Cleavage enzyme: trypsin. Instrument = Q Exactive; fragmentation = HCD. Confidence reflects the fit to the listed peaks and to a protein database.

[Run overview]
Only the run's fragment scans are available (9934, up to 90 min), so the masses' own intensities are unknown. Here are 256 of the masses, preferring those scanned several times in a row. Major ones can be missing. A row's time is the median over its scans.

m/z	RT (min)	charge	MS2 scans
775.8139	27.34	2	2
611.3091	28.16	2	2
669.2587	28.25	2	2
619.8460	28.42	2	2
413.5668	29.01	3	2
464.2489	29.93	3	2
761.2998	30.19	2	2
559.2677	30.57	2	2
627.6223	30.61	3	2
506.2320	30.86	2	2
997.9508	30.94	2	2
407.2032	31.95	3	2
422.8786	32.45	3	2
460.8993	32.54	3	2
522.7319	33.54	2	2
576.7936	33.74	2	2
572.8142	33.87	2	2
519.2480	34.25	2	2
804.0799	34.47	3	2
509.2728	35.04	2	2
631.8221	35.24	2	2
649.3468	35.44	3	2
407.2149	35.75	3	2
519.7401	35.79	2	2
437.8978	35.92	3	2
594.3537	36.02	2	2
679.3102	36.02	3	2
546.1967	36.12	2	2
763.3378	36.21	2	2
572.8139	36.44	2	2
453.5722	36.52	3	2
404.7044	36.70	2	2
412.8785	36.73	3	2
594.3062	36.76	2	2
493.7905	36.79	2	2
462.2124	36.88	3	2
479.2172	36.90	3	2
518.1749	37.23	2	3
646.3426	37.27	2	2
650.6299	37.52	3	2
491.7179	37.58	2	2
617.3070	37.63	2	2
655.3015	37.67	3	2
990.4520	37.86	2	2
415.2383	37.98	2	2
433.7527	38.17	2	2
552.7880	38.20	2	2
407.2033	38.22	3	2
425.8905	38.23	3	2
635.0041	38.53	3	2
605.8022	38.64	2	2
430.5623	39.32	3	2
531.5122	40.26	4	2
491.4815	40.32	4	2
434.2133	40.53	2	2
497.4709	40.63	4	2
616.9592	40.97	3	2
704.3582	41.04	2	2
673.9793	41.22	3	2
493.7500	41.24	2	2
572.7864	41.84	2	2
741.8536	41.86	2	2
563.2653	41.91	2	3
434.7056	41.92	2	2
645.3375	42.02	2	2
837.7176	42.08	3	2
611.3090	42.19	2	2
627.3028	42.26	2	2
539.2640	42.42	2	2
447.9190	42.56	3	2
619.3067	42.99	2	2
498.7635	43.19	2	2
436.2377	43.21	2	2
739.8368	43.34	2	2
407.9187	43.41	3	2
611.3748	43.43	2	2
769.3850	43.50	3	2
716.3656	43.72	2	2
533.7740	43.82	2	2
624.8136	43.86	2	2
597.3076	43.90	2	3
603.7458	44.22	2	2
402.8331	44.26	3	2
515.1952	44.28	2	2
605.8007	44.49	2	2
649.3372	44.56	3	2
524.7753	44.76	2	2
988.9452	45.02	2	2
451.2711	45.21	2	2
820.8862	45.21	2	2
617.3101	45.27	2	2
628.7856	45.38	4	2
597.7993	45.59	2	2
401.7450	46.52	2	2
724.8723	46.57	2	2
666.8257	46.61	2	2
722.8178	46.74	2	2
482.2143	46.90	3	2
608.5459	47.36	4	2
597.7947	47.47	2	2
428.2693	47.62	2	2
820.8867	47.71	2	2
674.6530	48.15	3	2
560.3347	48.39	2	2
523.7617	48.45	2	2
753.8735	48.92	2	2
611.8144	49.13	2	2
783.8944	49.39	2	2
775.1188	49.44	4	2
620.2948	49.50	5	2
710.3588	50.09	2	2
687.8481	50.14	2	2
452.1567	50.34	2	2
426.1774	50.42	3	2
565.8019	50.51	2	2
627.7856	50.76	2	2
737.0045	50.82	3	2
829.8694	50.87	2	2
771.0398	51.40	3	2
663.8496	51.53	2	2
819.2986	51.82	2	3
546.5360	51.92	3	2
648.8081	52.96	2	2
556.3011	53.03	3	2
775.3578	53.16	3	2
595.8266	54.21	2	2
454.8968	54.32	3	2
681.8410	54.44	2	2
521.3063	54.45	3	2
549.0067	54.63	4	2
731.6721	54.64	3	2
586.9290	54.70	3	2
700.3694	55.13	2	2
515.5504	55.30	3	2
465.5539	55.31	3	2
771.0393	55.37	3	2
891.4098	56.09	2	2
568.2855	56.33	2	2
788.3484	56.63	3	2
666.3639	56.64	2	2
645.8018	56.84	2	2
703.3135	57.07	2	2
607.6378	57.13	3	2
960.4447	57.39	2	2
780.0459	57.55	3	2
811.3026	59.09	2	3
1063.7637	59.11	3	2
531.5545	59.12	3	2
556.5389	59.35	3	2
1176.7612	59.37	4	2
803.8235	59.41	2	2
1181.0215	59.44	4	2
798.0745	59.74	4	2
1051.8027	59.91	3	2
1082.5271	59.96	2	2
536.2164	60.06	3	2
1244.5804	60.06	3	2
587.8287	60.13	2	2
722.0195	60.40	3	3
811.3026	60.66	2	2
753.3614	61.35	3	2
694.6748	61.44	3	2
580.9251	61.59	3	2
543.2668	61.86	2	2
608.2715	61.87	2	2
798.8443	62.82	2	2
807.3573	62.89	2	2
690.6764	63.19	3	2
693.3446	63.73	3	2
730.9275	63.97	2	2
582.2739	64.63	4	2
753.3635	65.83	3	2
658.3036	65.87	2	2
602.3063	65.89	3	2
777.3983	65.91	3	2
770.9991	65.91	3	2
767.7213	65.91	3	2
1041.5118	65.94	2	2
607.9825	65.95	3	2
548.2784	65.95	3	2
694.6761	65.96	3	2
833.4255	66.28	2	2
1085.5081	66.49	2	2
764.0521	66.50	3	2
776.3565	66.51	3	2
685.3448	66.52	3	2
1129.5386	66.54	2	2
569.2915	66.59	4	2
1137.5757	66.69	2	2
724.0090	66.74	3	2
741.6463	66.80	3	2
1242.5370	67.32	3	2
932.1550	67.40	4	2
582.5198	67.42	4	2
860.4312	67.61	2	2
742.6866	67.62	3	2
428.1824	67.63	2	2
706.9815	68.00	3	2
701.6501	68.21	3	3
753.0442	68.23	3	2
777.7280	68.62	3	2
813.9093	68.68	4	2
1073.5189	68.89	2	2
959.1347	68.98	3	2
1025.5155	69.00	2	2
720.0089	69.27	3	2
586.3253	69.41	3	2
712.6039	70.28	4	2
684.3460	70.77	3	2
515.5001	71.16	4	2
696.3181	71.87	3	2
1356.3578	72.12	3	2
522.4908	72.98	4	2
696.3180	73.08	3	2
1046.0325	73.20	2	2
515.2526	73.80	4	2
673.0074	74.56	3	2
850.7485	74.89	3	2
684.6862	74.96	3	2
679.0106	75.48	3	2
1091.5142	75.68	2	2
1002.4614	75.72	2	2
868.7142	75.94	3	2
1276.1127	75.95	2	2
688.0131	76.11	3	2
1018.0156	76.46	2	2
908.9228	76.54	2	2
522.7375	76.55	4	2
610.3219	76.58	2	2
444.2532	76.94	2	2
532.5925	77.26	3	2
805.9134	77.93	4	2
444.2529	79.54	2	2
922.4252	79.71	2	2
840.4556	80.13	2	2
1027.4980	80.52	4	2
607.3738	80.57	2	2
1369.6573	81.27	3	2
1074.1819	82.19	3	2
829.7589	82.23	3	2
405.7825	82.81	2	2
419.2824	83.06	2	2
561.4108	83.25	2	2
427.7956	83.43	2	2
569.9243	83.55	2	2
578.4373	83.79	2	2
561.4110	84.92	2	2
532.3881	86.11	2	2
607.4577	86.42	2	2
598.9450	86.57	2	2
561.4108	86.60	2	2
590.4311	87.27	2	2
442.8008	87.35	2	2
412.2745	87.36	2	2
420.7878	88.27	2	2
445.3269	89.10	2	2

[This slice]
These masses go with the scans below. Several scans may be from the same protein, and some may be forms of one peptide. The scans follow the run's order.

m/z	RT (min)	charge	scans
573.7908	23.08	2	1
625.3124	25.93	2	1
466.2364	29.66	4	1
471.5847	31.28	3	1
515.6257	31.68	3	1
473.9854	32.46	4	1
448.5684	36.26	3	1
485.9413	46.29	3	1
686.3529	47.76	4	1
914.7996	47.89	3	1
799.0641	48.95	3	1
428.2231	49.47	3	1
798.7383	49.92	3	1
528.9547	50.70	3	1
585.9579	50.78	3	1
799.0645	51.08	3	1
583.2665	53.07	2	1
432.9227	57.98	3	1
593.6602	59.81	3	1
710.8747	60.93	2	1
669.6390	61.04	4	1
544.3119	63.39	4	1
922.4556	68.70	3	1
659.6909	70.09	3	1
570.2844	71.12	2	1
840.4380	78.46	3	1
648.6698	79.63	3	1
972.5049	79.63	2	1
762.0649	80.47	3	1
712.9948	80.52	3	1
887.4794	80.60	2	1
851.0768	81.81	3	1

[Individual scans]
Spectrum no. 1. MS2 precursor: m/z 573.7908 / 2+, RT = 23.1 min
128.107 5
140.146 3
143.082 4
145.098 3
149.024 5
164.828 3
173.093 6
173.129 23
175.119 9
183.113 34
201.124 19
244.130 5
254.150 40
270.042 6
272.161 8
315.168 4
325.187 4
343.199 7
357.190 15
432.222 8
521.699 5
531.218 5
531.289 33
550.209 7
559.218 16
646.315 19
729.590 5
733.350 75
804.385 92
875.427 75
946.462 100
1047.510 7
Candidate: VTAAASDVQER (confidence 0.99)
Assigned peaks: int. AA at 143.082, int. TA-CO at 145.098, int. TA at 173.093, a2 at 173.129, y1 at 175.119, b2-H2O at 183.113, b2 at 201.124, int. TAA at 244.130, b3-H2O at 254.150, b3 at 272.161, int. TAAA at 315.168, b4-H2O at 325.187, b4 at 343.199, y3 at 432.222, y4 at 531.289, y5 at 646.315, y6 at 733.350, y7 at 804.385, y8 at 875.427, y9 at 946.462, y10 at 1047.510

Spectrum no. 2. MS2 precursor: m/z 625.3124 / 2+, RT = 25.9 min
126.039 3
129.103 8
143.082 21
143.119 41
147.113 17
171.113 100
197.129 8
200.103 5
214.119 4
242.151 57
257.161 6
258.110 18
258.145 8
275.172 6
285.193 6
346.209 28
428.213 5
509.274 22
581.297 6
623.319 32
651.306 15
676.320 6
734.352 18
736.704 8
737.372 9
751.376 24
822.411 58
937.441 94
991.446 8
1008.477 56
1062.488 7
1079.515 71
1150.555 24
Candidate: VAAADAQNYAQK (confidence 0.99)
Assigned peaks: y1-H2O at 129.103, int. AA at 143.082, a2 at 143.119, y1 at 147.113, b2 at 171.113, int. AQ at 200.103, int. AAA at 214.119, b3 at 242.151, y2-H2O at 257.161, int. AAD at 258.110, y2-NH3 at 258.145, y2 at 275.172, y3 at 346.209, b5 at 428.213, y4 at 509.274, y5 at 623.319, y6-NH3 at 734.352, y6 at 751.376, y7 at 822.411, y8 at 937.441, y9-NH3 at 991.446, y9 at 1008.477, y10-NH3 at 1062.488, y10 at 1079.515, y11 at 1150.555

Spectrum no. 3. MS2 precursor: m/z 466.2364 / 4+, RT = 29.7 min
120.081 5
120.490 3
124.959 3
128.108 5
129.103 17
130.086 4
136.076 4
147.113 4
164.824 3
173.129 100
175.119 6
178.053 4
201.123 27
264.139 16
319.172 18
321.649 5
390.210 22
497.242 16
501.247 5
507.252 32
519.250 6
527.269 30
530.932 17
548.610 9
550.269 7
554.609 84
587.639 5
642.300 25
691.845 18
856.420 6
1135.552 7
Candidate: TVAAHGDRDALIDHASGR (confidence 0.99)
Assigned peaks: a2 at 173.129, y1 at 175.119, b2 at 201.123, y5++ at 264.139, y3 at 319.172, y6++ at 321.649, y4 at 390.210, y14+++ at 507.252, y10-NH3++ at 519.250, y5 at 527.269, y15+++ at 530.932, y16+++ at 554.609, y17+++ at 587.639, y6 at 642.300, y13++ at 691.845

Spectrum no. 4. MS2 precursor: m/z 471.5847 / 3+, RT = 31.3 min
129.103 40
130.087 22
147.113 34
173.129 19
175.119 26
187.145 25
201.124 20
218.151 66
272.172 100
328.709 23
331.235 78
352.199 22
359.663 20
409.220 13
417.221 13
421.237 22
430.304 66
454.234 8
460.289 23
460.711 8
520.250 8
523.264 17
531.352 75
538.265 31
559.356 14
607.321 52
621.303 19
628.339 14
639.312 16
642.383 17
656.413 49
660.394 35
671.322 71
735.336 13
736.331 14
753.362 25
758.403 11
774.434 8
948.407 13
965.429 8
Candidate: TLHGETNETVLAK (confidence 0.99)
Assigned peaks: y1-H2O at 129.103, y1-NH3 at 130.087, y1 at 147.113, a2 at 187.145, y2-NH3 at 201.124, y2 at 218.151, y3 at 331.235, b3 at 352.199, b4 at 409.220, y4 at 430.304, b5-H2O at 520.250, y5 at 531.352, b5 at 538.265, b6-H2O at 621.303, b6 at 639.312, y6-H2O at 642.383, y6 at 660.394, b7-NH3 at 736.331, b7 at 753.362, y7 at 774.434, b9-H2O at 965.429

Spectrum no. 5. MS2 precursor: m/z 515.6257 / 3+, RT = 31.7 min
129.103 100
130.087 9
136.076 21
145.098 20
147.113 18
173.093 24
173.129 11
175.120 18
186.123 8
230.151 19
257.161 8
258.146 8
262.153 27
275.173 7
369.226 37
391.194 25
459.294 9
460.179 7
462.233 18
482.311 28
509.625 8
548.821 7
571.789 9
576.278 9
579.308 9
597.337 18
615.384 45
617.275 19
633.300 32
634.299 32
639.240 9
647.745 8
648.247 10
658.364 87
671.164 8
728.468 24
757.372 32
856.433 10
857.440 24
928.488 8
Candidate: TKSDQEKLGVAIQK (confidence 0.99)
Assigned peaks: y1-H2O at 129.103, y1-NH3 at 130.087, y1 at 147.113, b2 at 230.151, y2-H2O at 257.161, y2-NH3 at 258.146, y2 at 275.173, y4 at 459.294, precursor-H2O+++ at 509.625, y10-NH3++ at 548.821, b11++ at 579.308, y6 at 615.384, y12++ at 658.364, y7 at 728.468

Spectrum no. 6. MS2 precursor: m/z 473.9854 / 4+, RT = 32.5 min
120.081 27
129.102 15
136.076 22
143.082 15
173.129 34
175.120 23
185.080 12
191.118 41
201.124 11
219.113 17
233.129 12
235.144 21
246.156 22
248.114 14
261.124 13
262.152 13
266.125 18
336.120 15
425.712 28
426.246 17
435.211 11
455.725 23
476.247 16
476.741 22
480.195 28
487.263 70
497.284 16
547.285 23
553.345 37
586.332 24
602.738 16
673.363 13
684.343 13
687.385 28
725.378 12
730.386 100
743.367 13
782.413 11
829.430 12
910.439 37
Candidate: AAGAHPYLTTPEHTAEAR (confidence 0.90)
Assigned peaks: Imm-Y at 136.076, b2 at 143.082, y1 at 175.120, y2 at 246.156, int. GAH at 266.125, y8++ at 455.725, y5 at 547.285, y6 at 684.343, y13++ at 743.367, y8 at 910.439

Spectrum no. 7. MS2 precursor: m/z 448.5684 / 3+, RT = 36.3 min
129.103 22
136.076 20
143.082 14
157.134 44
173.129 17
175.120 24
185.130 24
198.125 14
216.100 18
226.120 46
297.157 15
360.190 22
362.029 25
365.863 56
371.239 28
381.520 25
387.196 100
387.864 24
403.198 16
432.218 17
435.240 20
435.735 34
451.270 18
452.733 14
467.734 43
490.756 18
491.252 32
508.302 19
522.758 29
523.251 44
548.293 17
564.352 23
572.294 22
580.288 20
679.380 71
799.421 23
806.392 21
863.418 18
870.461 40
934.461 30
Candidate: LAPQAGAYHLM(ox)R (confidence 0.99)
Assigned peaks: Imm-Y at 136.076, a2 at 157.134, y1 at 175.120, b2 at 185.130, int. APQ at 297.157, y3-CH4SO at 371.239, y10+++ at 387.196, y7++ at 432.218, y3 at 435.240, y8-CH4SO++ at 435.735, y8++ at 467.734, y4-CH4SO at 508.302, y9-NH3++ at 523.251, y10-CH4SO++ at 548.293, y4 at 572.294, y10++ at 580.288, y7-CH4SO at 799.421, y6 at 806.392, y7 at 863.418, y8-CH4SO at 870.461, y8 at 934.461

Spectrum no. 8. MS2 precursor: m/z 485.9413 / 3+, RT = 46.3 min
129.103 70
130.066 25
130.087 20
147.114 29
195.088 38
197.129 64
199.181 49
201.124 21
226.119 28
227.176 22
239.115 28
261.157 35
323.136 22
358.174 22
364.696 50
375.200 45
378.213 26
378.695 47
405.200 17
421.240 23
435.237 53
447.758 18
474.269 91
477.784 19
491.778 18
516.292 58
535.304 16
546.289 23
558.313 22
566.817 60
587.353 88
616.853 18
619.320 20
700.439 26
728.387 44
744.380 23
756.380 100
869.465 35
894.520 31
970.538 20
Candidate: (pyro)-QLVTHGHLLVNNK (confidence 0.99)
Assigned peaks: y1-H2O at 129.103, y1-NH3 at 130.087, y1 at 147.114, int. HG at 195.088, a2 at 197.129, int. LL-CO at 199.181, int. VT at 201.124, int. LL at 227.176, int. TH at 239.115, y2 at 261.157, y3-NH3 at 358.174, y3 at 375.200, y10+++ at 378.213, b7++ at 378.695, b8++ at 435.237, y8++ at 447.758, y4 at 474.269, b9++ at 491.778, y9++ at 516.292, y10++ at 566.817, y5 at 587.353, b6 at 619.320, y6 at 700.439, a7 at 728.387, b7 at 756.380, b8 at 869.465, y8 at 894.520

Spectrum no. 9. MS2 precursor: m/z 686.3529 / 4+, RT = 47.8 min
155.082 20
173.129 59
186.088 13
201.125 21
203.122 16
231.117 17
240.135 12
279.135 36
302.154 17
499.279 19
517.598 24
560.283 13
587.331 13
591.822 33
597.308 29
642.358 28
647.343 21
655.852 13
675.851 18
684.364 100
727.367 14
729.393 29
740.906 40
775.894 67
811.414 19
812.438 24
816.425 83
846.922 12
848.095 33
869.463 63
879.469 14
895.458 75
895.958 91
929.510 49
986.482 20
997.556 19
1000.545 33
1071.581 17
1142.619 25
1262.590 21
Candidate: SLDEGQKVEFEIGQGQKGPQAQNVR (confidence 0.90)
Assigned peaks: int. GP at 155.082, a2 at 173.129, int. GQ at 186.088, b2 at 201.125, y9++ at 499.279, y5 at 587.331, y11++ at 591.822, y12-NH3++ at 647.343, y12++ at 655.852, y13-NH3++ at 675.851, y13++ at 684.364, y14++ at 740.906, y7 at 812.438, y23+++ at 848.095, y8 at 869.463, b9 at 986.482, y9 at 997.556, b11 at 1262.590
Apparently also in the isolation window: VMAAALSSPVEAAR, charge 2, m/z 686.86; its peaks: b2 at 231.117, b3 at 302.154, y6 at 642.358, y7 at 729.393, y8 at 816.425, y9 at 929.510, y10 at 1000.545, y11 at 1071.581, y12 at 1142.619

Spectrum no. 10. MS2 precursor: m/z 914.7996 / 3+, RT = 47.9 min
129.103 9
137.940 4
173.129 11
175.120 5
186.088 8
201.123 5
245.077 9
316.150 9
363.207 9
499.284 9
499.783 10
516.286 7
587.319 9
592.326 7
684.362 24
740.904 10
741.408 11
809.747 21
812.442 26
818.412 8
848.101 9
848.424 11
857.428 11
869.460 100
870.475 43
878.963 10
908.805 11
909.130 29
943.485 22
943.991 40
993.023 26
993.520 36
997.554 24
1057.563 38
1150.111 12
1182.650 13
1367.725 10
The same neutral mass as scan 9, in a different charge state and at about the same time. The peaks in common include scan 9's b2, y5, y7, y8, y9, y9++, y13++ and y14++.
Candidate: SLDEGQKVEFEIGQGQKGPQAQNVR (confidence 0.99)
Assigned peaks: a2 at 173.129, y1 at 175.120, int. GQ at 186.088, b2 at 201.123, int. DE at 245.077, b3 at 316.150, y9++ at 499.284, y9++ 13C at 499.783, y4 at 516.286, y5 at 587.319, y13++ at 684.362, y14++ at 740.904, y14++ 13C at 741.408, y22+++ at 809.747, y7 at 812.442, b8 at 857.428, y8 at 869.460, y16++ at 878.963, precursor-H2O+++ at 908.805, precursor-NH3+++ at 909.130, y17++ at 943.485, y17++ 13C at 943.991, y18++ at 993.023, y18++ 13C at 993.520, y9 at 997.554, y11 at 1182.650, y13 at 1367.725

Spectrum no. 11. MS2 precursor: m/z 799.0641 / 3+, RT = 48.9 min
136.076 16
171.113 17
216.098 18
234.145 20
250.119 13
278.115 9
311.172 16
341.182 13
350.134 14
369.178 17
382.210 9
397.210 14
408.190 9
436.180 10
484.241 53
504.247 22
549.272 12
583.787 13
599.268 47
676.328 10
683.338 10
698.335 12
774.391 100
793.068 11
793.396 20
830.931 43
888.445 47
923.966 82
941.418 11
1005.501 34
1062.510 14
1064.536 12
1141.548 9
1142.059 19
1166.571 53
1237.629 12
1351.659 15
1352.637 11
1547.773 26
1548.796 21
Candidate: IGTNYADLPVNAPKNEVN(deam)SYSK (confidence 0.99)
Assigned peaks: Imm-Y at 136.076, b2 at 171.113, int. TN at 216.098, y2 at 234.145, int. NY-CO at 250.119, int. NY at 278.115, int. PVN at 311.172, int. YAD at 350.134, b4-NH3 at 369.178, int. PVNA at 382.210, y3 at 397.210, int. GTNY at 436.180, y4 at 484.241, b5 at 549.272, y10++ at 583.787, y5 at 599.268, y12++ at 676.328, int. PKNEVN(deam) at 683.338, y6 at 698.335, y14++ at 774.391, precursor-H2O+++ at 793.068, precursor-NH3+++ at 793.396, y15++ at 830.931, y16++ at 888.445, y17++ at 923.966, y8 at 941.418, y18++ at 1005.501, y19++ at 1062.510, y21++ at 1141.548, y21++ 13C at 1142.059, y10 at 1166.571, y12 at 1351.659, y14 at 1547.773

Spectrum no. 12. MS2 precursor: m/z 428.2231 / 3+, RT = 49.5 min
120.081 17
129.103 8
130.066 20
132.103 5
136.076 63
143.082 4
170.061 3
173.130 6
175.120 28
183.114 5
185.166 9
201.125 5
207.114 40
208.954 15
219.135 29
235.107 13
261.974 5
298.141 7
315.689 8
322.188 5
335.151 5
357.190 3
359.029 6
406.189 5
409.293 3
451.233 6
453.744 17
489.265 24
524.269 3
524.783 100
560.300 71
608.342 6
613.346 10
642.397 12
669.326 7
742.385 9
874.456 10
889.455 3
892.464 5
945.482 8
Candidate: YAAAFEALRDR (confidence 0.99)
Assigned peaks: Imm-F at 120.081, Imm-Y at 136.076, int. AA at 143.082, y1 at 175.120, a2 at 207.114, b2 at 235.107, y5++ at 315.689, y7++ at 453.744, y8++ at 489.265, y9++ at 524.783, y10++ at 560.300, y5-NH3 at 613.346, y6-NH3 at 742.385, y7-NH3 at 889.455

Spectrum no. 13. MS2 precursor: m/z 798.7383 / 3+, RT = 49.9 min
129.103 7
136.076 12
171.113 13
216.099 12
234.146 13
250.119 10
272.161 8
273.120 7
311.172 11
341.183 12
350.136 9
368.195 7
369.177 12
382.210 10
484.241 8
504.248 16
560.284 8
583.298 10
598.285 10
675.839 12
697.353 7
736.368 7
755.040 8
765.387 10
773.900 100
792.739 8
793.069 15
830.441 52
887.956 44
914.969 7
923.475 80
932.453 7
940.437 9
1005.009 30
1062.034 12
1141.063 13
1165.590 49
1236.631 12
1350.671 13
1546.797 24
Relative to scan 11, the neutral mass is about 0.98 Da lighter. The peaks in common include scan 11's b2, y2 and y4. Moved by the same mass, divided by the ion's charge: scan 11's y5 to 598.285, y6 to 697.353, y8 to 940.437, y10 to 1165.590, y10++ to 583.298.
Candidate: IGTNYADLPVNAPKNEVNSYSK (confidence 0.99)
Assigned peaks: y1-H2O at 129.103, Imm-Y at 136.076, b2 at 171.113, int. TN at 216.099, y2 at 234.146, b3 at 272.161, int. GTN at 273.120, int. PVN at 311.172, int. YAD at 350.136, b4-H2O at 368.195, b4-NH3 at 369.177, int. PVNA at 382.210, y4 at 484.241, y10++ at 583.298, y5 at 598.285, y12++ at 675.839, y6 at 697.353, y14-NH3++ at 765.387, y14++ at 773.900, precursor-H2O+++ at 792.739, precursor-NH3+++ at 793.069, y15++ at 830.441, y16++ at 887.956, y17-NH3++ at 914.969, y17++ at 923.475, y8 at 940.437, y18++ at 1005.009, y19++ at 1062.034, y21++ at 1141.063, y10 at 1165.590, y11 at 1236.631, y12 at 1350.671, y14 at 1546.797

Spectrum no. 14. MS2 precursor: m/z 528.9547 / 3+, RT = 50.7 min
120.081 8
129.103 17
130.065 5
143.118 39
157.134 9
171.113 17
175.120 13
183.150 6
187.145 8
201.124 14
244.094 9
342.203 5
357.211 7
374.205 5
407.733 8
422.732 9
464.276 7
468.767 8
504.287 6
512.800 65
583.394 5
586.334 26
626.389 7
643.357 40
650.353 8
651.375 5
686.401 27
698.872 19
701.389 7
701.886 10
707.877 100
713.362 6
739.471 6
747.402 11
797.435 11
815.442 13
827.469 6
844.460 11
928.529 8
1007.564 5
Candidate: AVENFPISGRPLER (confidence 0.99)
Assigned peaks: Imm-F at 120.081, a2 at 143.118, b2 at 171.113, y1 at 175.120, int. IS at 201.124, int. EN at 244.094, y7++ at 407.733, y8++ at 464.276, y9-NH3++ at 504.287, y9++ at 512.800, y10++ at 586.334, y11++ at 643.357, y12-H2O++ at 698.872, y12++ at 707.877, y7-NH3 at 797.435, y9-NH3 at 1007.564

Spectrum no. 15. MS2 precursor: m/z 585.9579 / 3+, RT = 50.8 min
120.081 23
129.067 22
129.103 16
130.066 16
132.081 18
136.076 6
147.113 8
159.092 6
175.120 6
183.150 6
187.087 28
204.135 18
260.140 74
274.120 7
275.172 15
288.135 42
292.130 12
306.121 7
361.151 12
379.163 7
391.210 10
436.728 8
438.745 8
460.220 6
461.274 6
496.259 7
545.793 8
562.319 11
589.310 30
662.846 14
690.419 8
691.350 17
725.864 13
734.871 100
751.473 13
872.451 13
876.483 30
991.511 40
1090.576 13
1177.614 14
Candidate: TWSGFSVDGEKTSVAGK (confidence 0.99)
Assigned peaks: Imm-F at 120.081, int. AG at 129.067, y1-H2O at 129.103, y1 at 147.113, Imm-W at 159.092, y2 at 204.135, a2 at 260.140, int. WS at 274.120, y3 at 275.172, b2 at 288.135, int. SGF at 292.130, int. SGFS at 379.163, y9++ at 438.745, y5 at 461.274, y10++ at 496.259, y11++ at 545.793, y6 at 562.319, y12++ at 589.310, y13++ at 662.846, y7 at 690.419, y14++ at 691.350, y15-H2O++ at 725.864, y15++ at 734.871, y9 at 876.483, y10 at 991.511, y11 at 1090.576, y12 at 1177.614

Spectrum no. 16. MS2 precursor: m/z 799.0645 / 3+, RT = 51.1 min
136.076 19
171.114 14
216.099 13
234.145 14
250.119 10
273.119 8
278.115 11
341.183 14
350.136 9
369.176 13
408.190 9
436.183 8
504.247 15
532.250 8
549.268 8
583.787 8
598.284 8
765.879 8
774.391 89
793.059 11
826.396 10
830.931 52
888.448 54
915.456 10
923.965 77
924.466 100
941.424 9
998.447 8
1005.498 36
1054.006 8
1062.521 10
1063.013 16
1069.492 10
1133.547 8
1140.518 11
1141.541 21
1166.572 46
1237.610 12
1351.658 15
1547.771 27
Same precursor as scan 11, but 2 min later. A modification may sit on another residue here, which would move the fragments between the two sites. The peaks in common include that scan's y12, y14, y14++, y15++, y16++, y17++, y18++ and y19++.
Candidate: IGTNYADLPVNAPKN(deam)EVNSYSK (confidence 0.98)
Assigned peaks: Imm-Y at 136.076, b2 at 171.114, int. TN at 216.099, y2 at 234.145, int. NY-CO at 250.119, int. GTN at 273.119, int. NY at 278.115, int. PKN(deam) at 341.183, int. YAD at 350.136, b4-NH3 at 369.176, int. GTNY at 436.183, b5 at 549.268, y10++ at 583.787, y5 at 598.284, y14-NH3++ at 765.879, y14++ at 774.391, precursor-H2O+++ at 793.059, y7 at 826.396, y15++ at 830.931, y16++ at 888.448, y17-NH3++ at 915.456, y17++ at 923.965, y17++ 13C at 924.466, y8 at 941.424, y18++ at 1005.498, y19-NH3++ at 1054.006, y19++ at 1062.521, y10 at 1166.572, y11 at 1237.610, y12 at 1351.658, y14 at 1547.771

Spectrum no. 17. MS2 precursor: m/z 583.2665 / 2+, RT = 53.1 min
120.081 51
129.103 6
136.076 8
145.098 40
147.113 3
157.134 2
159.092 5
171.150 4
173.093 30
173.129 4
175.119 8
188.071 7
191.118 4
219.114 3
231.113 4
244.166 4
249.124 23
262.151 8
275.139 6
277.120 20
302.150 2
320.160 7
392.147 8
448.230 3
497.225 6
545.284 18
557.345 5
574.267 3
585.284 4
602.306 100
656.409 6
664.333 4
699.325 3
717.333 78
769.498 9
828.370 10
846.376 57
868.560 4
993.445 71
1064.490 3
Candidate: TAFEDGPWSR (confidence 0.99)
Assigned peaks: Imm-F at 120.081, a2 at 145.098, Imm-W at 159.092, b2 at 173.093, y1 at 175.119, int. AF-CO at 191.118, int. AF at 219.114, int. FE-CO at 249.124, y2 at 262.151, int. FE at 277.120, b3-H2O at 302.150, b3 at 320.160, int. FED at 392.147, y3 at 448.230, y8++ at 497.225, y4 at 545.284, precursor-H2O++ at 574.267, y5-NH3 at 585.284, y5 at 602.306, y6-H2O at 699.325, y6 at 717.333, y7-H2O at 828.370, y7 at 846.376, y8 at 993.445, y9 at 1064.490
Apparently also in the isolation window: APQVLVLAPTR, charge 2, m/z 582.86; its peaks: y5 at 557.345, y6 at 656.409, y7 at 769.498, y8 at 868.560

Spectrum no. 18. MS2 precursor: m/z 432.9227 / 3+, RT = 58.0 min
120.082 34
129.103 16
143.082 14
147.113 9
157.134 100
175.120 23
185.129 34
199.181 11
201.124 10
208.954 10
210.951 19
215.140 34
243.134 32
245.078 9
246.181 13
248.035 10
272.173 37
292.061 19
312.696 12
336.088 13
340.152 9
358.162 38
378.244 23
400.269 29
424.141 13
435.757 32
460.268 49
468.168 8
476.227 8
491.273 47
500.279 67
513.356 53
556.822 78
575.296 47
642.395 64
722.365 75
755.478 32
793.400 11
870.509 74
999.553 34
Candidate: ALIEDLELKPR (confidence 0.99)
Assigned peaks: a2 at 157.134, y1 at 175.120, b2 at 185.129, int. IE-CO at 215.140, int. IE at 243.134, int. ED at 245.078, y2 at 272.173, y5-H2O++ at 312.696, int. IED-H2O at 340.152, int. IED at 358.162, y6++ at 378.244, y3 at 400.269, y7++ at 435.757, y8-H2O++ at 491.273, y8++ at 500.279, y4 at 513.356, y9++ at 556.822, y5 at 642.395, y6 at 755.478, y7 at 870.509, y8 at 999.553

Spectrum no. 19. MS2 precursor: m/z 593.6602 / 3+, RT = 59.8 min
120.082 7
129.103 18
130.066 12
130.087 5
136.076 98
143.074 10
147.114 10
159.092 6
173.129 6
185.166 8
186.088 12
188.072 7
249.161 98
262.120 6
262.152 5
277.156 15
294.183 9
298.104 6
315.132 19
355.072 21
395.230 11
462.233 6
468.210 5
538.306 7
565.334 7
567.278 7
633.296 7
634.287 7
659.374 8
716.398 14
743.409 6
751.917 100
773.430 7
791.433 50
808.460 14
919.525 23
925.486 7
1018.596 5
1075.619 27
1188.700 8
Candidate: YIANELGVKPEGITFK (confidence 0.99)
Assigned peaks: Imm-F at 120.082, y1-H2O at 129.103, y1-NH3 at 130.087, Imm-Y at 136.076, y1 at 147.114, int. AN at 186.088, a2 at 249.161, b2 at 277.156, y2 at 294.183, int. ANE at 315.132, y3 at 395.230, b4 at 462.233, y5 at 565.334, y12++ at 659.374, y13++ at 716.398, b14++ at 743.409, y14++ at 751.917, y7 at 791.433, y15++ at 808.460, y8 at 919.525, y9 at 1018.596, y10 at 1075.619, y11 at 1188.700

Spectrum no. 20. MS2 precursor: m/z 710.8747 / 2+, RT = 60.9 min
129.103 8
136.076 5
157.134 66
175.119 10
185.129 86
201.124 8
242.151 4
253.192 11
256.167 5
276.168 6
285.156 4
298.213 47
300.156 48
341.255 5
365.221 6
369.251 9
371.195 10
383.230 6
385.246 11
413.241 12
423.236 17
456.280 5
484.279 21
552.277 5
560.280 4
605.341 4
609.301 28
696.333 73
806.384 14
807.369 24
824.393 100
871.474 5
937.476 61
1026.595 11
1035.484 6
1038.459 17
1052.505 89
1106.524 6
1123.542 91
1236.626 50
Candidate: AILADIQSGEFTR (confidence 0.99)
Assigned peaks: a2 at 157.134, y1 at 175.119, b2 at 185.129, int. IQ at 242.151, y2 at 276.168, b3 at 298.213, int. LAD at 300.156, a4 at 341.255, b4 at 369.251, int. ILAD at 413.241, y3 at 423.236, a5 at 456.280, b5 at 484.279, y4 at 552.277, y5 at 609.301, y6 at 696.333, y7-H2O at 806.384, y7-NH3 at 807.369, y7 at 824.393, y8 at 937.476, y9-NH3 at 1035.484, y9 at 1052.505, y10-NH3 at 1106.524, y10 at 1123.542, y11 at 1236.626

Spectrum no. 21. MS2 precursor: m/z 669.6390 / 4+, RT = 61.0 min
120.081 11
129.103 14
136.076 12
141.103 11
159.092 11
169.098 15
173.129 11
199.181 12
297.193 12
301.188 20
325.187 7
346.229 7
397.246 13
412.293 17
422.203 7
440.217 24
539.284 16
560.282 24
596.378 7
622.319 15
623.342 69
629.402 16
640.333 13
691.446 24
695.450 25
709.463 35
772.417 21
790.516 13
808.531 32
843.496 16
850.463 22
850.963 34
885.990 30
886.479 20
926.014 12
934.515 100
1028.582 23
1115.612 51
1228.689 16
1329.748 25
Candidate: IGKIPVTVPAGVDVTISGQDVTVKGPK (confidence 0.99)
Assigned peaks: y1-H2O at 129.103, b3-H2O++ at 141.103, int. PA at 169.098, y3 at 301.188, int. VPAG at 325.187, b7-H2O++ at 346.229, int. PVTV at 397.246, b4 at 412.293, int. PAGVD at 440.217, int. PAGVDV at 539.284, y19+++ at 623.342, y6 at 629.402, b7-H2O at 691.446, b7 at 709.463, y15++ at 772.417, b8-H2O at 790.516, b8 at 808.531, y8 at 843.496, y17++ at 850.463, y17++ 13C at 850.963, y18++ at 885.990, y19-NH3++ at 926.014, y19++ at 934.515, y10 at 1028.582, y11 at 1115.612, y12 at 1228.689, y13 at 1329.748

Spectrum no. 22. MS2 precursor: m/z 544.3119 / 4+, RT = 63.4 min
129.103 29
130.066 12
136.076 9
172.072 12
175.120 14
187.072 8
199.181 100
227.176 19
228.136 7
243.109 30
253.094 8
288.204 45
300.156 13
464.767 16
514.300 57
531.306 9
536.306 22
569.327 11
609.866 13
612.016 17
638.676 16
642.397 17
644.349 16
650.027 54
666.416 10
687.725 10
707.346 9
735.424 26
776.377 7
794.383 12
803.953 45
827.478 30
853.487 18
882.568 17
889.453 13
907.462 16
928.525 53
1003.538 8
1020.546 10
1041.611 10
Candidate: LINGAVHDLSLITGQKPEIR (confidence 0.98)
Assigned peaks: int. NG at 172.072, y1 at 175.120, a2 at 199.181, b2 at 227.176, int. IN at 228.136, int. NGA at 243.109, int. HD at 253.094, y2 at 288.204, y8++ at 464.767, y4 at 514.300, y14+++ at 536.306, y15+++ at 569.327, y17+++ at 612.016, y5 at 642.397, y18+++ at 650.027, y19+++ at 687.725, y13++ at 735.424, y14++ at 803.953, y7 at 827.478, y15++ at 853.487, y8 at 928.525, b10 at 1020.546, y9 at 1041.611

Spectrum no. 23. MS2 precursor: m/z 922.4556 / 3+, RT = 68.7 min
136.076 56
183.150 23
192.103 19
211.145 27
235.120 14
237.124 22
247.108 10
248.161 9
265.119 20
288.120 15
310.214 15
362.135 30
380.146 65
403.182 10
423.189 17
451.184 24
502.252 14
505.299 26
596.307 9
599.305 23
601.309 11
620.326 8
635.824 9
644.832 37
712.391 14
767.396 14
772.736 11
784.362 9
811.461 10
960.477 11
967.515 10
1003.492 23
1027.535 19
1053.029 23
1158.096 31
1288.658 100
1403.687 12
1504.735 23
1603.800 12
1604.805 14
Candidate: YTDAPIVSSDIVTDPHSSIFDSGLTK (confidence 0.99)
Assigned peaks: Imm-Y at 136.076, int. PI-CO at 183.150, int. PI at 211.145, int. PH at 235.120, a2 at 237.124, b2-H2O at 247.108, y2 at 248.161, b2 at 265.119, int. TDA at 288.120, int. PIV at 310.214, b3-H2O at 362.135, b3 at 380.146, int. SSDI at 403.182, a4 at 423.189, b4 at 451.184, y5 at 505.299, y11++ at 596.307, int. PIVSSD at 599.305, y6 at 620.326, y12-H2O++ at 635.824, y12++ at 644.832, y7 at 767.396, y9 at 967.515, y19++ at 1003.492, y20++ at 1053.029, y22++ at 1158.096, y12 at 1288.658, y13 at 1403.687, y14 at 1504.735, y15 at 1603.800, y15 13C at 1604.805

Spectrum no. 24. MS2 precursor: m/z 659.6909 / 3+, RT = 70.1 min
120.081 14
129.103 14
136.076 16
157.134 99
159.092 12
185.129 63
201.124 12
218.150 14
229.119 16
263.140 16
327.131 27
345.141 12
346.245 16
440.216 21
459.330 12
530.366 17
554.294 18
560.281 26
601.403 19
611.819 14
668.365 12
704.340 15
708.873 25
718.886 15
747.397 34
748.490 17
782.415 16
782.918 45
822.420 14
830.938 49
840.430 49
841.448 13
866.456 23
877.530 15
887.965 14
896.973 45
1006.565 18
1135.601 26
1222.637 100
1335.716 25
Candidate: ALLDAGTISEEEFAALKAK (confidence 0.99)
Assigned peaks: Imm-F at 120.081, y1-H2O at 129.103, a2 at 157.134, b2 at 185.129, y2-NH3 at 201.124, y2 at 218.150, int. LD at 229.119, int. DAGT at 345.141, y3 at 346.245, y4 at 459.330, y5 at 530.366, y6 at 601.403, y11++ at 611.819, y12++ at 668.365, y13++ at 718.886, y14++ at 747.397, y15++ at 782.918, y16++ at 840.430, y17-H2O++ at 887.965, y17++ at 896.973, y9 at 1006.565, y10 at 1135.601, y11 at 1222.637, y12 at 1335.716

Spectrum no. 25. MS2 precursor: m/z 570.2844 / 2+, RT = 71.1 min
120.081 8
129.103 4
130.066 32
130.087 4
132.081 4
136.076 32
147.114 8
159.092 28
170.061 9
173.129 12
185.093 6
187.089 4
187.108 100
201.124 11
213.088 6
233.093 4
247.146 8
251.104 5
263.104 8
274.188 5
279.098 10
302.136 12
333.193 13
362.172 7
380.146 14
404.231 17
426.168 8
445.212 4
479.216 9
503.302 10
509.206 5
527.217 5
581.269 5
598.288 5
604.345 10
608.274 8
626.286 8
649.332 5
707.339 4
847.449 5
Candidate: VTYDFVLDPA (confidence 0.99)
Assigned peaks: Imm-F at 120.081, Imm-Y at 136.076, a2 at 173.129, int. DP-CO at 185.093, y2 at 187.108, b2 at 201.124, int. DP at 213.088, int. FV at 247.146, int. YD-CO at 251.104, int. DF at 263.104, int. YD at 279.098, y3 at 302.136, int. DFV at 362.172, int. TYD at 380.146, int. YDF at 426.168, b4 at 479.216, int. TYDF at 527.217, a5 at 598.288, b5-H2O at 608.274, b5 at 626.286, b6-H2O at 707.339

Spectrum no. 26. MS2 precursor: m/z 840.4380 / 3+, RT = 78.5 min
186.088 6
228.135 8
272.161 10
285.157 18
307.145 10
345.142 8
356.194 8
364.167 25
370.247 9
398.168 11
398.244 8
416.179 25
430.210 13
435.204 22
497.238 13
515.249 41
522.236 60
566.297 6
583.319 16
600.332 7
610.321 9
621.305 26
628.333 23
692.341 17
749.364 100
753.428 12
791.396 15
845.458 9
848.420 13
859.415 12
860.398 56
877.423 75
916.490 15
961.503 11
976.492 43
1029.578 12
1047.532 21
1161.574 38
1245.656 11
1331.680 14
Candidate: AGDTAVIYGIGGLGINAVQGAVSAGC(cam)K (confidence 0.99)
Assigned peaks: int. NA at 186.088, int. IN at 228.135, int. TAV at 272.161, int. GIN at 285.157, y2 at 307.145, b4 at 345.142, int. GINA at 356.194, y3 at 364.167, b5-H2O at 398.168, int. LGIN at 398.244, b5 at 416.179, y9-H2O++ at 430.210, y4 at 435.204, b6-H2O at 497.238, b6 at 515.249, y5 at 522.236, b7-H2O at 610.321, y6 at 621.305, b7 at 628.333, y7 at 692.341, y8 at 749.364, b8 at 791.396, b9 at 848.420, y9-H2O at 859.415, y9-NH3 at 860.398, y9 at 877.423, b10 at 961.503, y10 at 976.492, y11 at 1047.532, y12 at 1161.574, b14 at 1245.656, y14 at 1331.680

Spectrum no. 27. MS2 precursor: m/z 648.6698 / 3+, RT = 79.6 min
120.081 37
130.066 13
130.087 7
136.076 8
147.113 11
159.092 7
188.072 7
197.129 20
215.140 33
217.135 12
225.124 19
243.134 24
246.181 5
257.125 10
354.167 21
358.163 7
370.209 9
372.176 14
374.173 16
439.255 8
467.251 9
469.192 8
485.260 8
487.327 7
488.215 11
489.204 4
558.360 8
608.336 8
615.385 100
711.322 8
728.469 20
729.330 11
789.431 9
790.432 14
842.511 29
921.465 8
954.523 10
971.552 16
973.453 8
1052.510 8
Candidate: EIELEDPFENLGAQLVK (confidence 0.99)
Assigned peaks: Imm-F at 120.081, y1-NH3 at 130.087, y1 at 147.113, a2 at 215.140, b2-H2O at 225.124, b2 at 243.134, y2 at 246.181, int. GAQ at 257.125, b3-H2O at 354.167, int. LED at 358.163, int. LGAQ at 370.209, b3 at 372.176, int. PFE at 374.173, b4-H2O at 467.251, b4 at 485.260, y4 at 487.327, int. PFEN at 488.215, y5 at 558.360, y11++ at 608.336, y6 at 615.385, b6-H2O at 711.322, y7 at 728.469, b6 at 729.330, y8 at 842.511, y9-NH3 at 954.523, y9 at 971.552, b8 at 973.453

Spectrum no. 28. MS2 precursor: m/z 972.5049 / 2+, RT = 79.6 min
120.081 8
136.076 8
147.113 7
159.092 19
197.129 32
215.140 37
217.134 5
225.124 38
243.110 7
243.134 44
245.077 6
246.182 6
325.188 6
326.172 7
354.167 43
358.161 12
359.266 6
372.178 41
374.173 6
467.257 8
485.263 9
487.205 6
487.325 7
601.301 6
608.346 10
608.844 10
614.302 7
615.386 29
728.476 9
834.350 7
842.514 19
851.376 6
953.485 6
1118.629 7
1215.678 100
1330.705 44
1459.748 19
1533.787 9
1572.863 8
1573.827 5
The same neutral mass as scan 27, at another charge and at about the same time. The peaks in common include that scan's b4, y1, y2, y4, y6, y7, y8 and y11++.
Candidate: EIELEDPFENLGAQLVK (confidence 0.99)
Assigned peaks: Imm-F at 120.081, y1 at 147.113, a2 at 215.140, b2-H2O at 225.124, b2 at 243.134, int. ED at 245.077, y2 at 246.182, b3-H2O at 354.167, int. LED at 358.161, y3 at 359.266, b3 at 372.178, int. PFE at 374.173, b4-H2O at 467.257, b4 at 485.263, int. ELED at 487.205, y4 at 487.325, int. PFENL at 601.301, y11++ at 608.346, y11++ 13C at 608.844, b5 at 614.302, y6 at 615.386, y7 at 728.476, y8 at 842.514, y10 at 1118.629, y11 at 1215.678, y12 at 1330.705, y13 at 1459.748

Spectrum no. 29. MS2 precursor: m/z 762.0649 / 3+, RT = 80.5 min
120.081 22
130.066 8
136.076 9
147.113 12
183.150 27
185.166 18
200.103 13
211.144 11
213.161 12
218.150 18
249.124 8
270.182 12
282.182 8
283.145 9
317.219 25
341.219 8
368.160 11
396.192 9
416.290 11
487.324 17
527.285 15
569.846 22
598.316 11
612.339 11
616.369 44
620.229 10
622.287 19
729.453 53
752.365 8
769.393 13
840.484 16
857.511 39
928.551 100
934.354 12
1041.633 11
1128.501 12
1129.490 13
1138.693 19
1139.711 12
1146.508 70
Candidate: VLGAGEAGNFDDPIAQLEAVVAK (confidence 0.99)
Assigned peaks: Imm-F at 120.081, y1 at 147.113, int. PI-CO at 183.150, a2 at 185.166, int. AQ at 200.103, int. PI at 211.144, b2 at 213.161, y2 at 218.150, b3 at 270.182, int. PIA at 282.182, y3 at 317.219, b4 at 341.219, y4 at 416.290, y5 at 487.324, b6 at 527.285, y11++ at 569.846, b7 at 598.316, y6 at 616.369, y7 at 729.453, b9-NH3 at 752.365, b9 at 769.393, y8-NH3 at 840.484, y8 at 857.511, y9 at 928.551, y10 at 1041.633, b12-H2O at 1128.501, b12-NH3 at 1129.490, y11 at 1138.693, b12 at 1146.508

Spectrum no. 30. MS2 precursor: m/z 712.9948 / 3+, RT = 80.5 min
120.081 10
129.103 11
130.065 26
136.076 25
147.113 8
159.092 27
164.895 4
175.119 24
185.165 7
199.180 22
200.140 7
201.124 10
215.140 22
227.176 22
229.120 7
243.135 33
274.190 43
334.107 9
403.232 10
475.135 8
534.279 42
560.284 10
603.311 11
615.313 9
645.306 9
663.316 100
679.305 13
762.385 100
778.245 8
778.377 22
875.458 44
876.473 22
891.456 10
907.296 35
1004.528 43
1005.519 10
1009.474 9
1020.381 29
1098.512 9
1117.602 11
Candidate: ADM(ox)VDDDEILELVEMEVR (confidence 0.99)
Assigned peaks: y1 at 175.119, int. IL-CO at 199.180, int. VE-CO at 201.124, int. EI-CO at 215.140, int. IL at 227.176, int. VE at 229.120, int. EI at 243.135, y2 at 274.190, b3 at 334.107, y3 at 403.232, int. DDDE at 475.135, y4 at 534.279, y5-H2O at 645.306, y5 at 663.316, y6 at 762.385, b7 at 778.245, y7 at 875.458, b8 at 907.296, y8 at 1004.528, b9 at 1020.381, y9 at 1117.602

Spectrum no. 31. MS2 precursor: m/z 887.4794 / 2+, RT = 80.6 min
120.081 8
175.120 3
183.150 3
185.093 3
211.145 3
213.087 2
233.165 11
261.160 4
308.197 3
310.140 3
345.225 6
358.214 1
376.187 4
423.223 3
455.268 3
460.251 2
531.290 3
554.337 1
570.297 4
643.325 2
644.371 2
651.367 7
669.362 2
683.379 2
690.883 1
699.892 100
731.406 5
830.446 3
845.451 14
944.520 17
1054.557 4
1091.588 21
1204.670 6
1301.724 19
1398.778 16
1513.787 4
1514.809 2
Candidate: FIDPPLFVNSLADAVR (confidence 0.99)
Assigned peaks: Imm-F at 120.081, y1 at 175.120, int. PL-CO at 183.150, int. DP-CO at 185.093, int. PL at 211.145, int. DP at 213.087, a2 at 233.165, b2 at 261.160, int. PPL at 308.197, int. DPP at 310.140, y3 at 345.225, int. PLF at 358.214, b3 at 376.187, int. IDPP at 423.223, int. PPLF at 455.268, y4 at 460.251, y5 at 531.290, int. PPLFV at 554.337, b5 at 570.297, y6 at 644.371, y12++ at 651.367, b6 at 683.379, y13-H2O++ at 690.883, y13++ at 699.892, y7 at 731.406, b7 at 830.446, y8 at 845.451, y9 at 944.520, y10 at 1091.588, y11 at 1204.670, y12 at 1301.724, y13 at 1398.778

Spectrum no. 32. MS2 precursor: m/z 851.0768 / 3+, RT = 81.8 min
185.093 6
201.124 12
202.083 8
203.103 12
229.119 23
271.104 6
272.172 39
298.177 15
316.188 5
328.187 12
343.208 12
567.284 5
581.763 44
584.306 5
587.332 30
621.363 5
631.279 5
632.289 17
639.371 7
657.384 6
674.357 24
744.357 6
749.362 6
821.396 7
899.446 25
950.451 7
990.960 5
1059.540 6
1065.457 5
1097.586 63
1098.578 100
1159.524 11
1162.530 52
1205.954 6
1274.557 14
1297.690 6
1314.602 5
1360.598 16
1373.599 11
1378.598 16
Candidate: TTILEVMAEAIDTPDEM(ox)SPFAPR at M+1 (confidence 0.99)
Assigned peaks: b2-H2O at 185.093, int. EV-CO at 201.124, b2 at 203.103, int. EV at 229.119, y2 at 272.172, b3-H2O at 298.177, b3 at 316.188, y3 at 343.208, y10++ at 581.763, y5 at 587.332, y11++ at 632.289, b6-H2O at 639.371, b6 at 657.384, y6 at 674.357, y7 at 821.396, y8 at 950.451, b10 at 1059.540, y9 at 1065.457, y10 at 1162.530, y12-CH4SO at 1314.602, y12-H2O at 1360.598, y12 at 1378.598

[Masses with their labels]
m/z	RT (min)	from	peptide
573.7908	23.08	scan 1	VTAAASDVQER
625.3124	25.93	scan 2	VAAADAQNYAQK
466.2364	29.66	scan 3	TVAAHGDRDALIDHASGR
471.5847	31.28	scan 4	TLHGETNETVLAK
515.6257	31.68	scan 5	TKSDQEKLGVAIQK
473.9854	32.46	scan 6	AAGAHPYLTTPEHTAEAR
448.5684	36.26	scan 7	LAPQAGAYHLM(ox)R
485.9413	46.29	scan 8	(pyro)-QLVTHGHLLVNNK
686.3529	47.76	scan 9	SLDEGQKVEFEIGQGQKGPQAQNVR
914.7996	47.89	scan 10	SLDEGQKVEFEIGQGQKGPQAQNVR
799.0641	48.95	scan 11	IGTNYADLPVNAPKNEVN(deam)SYSK
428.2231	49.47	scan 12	YAAAFEALRDR
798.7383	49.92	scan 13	IGTNYADLPVNAPKNEVNSYSK
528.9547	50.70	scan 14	AVENFPISGRPLER
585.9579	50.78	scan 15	TWSGFSVDGEKTSVAGK
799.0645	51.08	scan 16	IGTNYADLPVNAPKN(deam)EVNSYSK
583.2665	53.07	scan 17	TAFEDGPWSR
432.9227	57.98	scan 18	ALIEDLELKPR
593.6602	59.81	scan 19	YIANELGVKPEGITFK
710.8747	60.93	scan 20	AILADIQSGEFTR
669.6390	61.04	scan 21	IGKIPVTVPAGVDVTISGQDVTVKGPK
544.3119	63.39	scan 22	LINGAVHDLSLITGQKPEIR
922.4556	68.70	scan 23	YTDAPIVSSDIVTDPHSSIFDSGLTK
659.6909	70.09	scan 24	ALLDAGTISEEEFAALKAK
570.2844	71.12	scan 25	VTYDFVLDPA
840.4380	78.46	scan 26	AGDTAVIYGIGGLGINAVQGAVSAGC(cam)K
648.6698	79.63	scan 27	EIELEDPFENLGAQLVK
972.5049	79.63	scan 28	EIELEDPFENLGAQLVK
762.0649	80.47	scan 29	VLGAGEAGNFDDPIAQLEAVVAK
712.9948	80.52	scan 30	ADM(ox)VDDDEILELVEMEVR
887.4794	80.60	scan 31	FIDPPLFVNSLADAVR
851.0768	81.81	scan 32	TTILEVMAEAIDTPDEM(ox)SPFAPR at M+1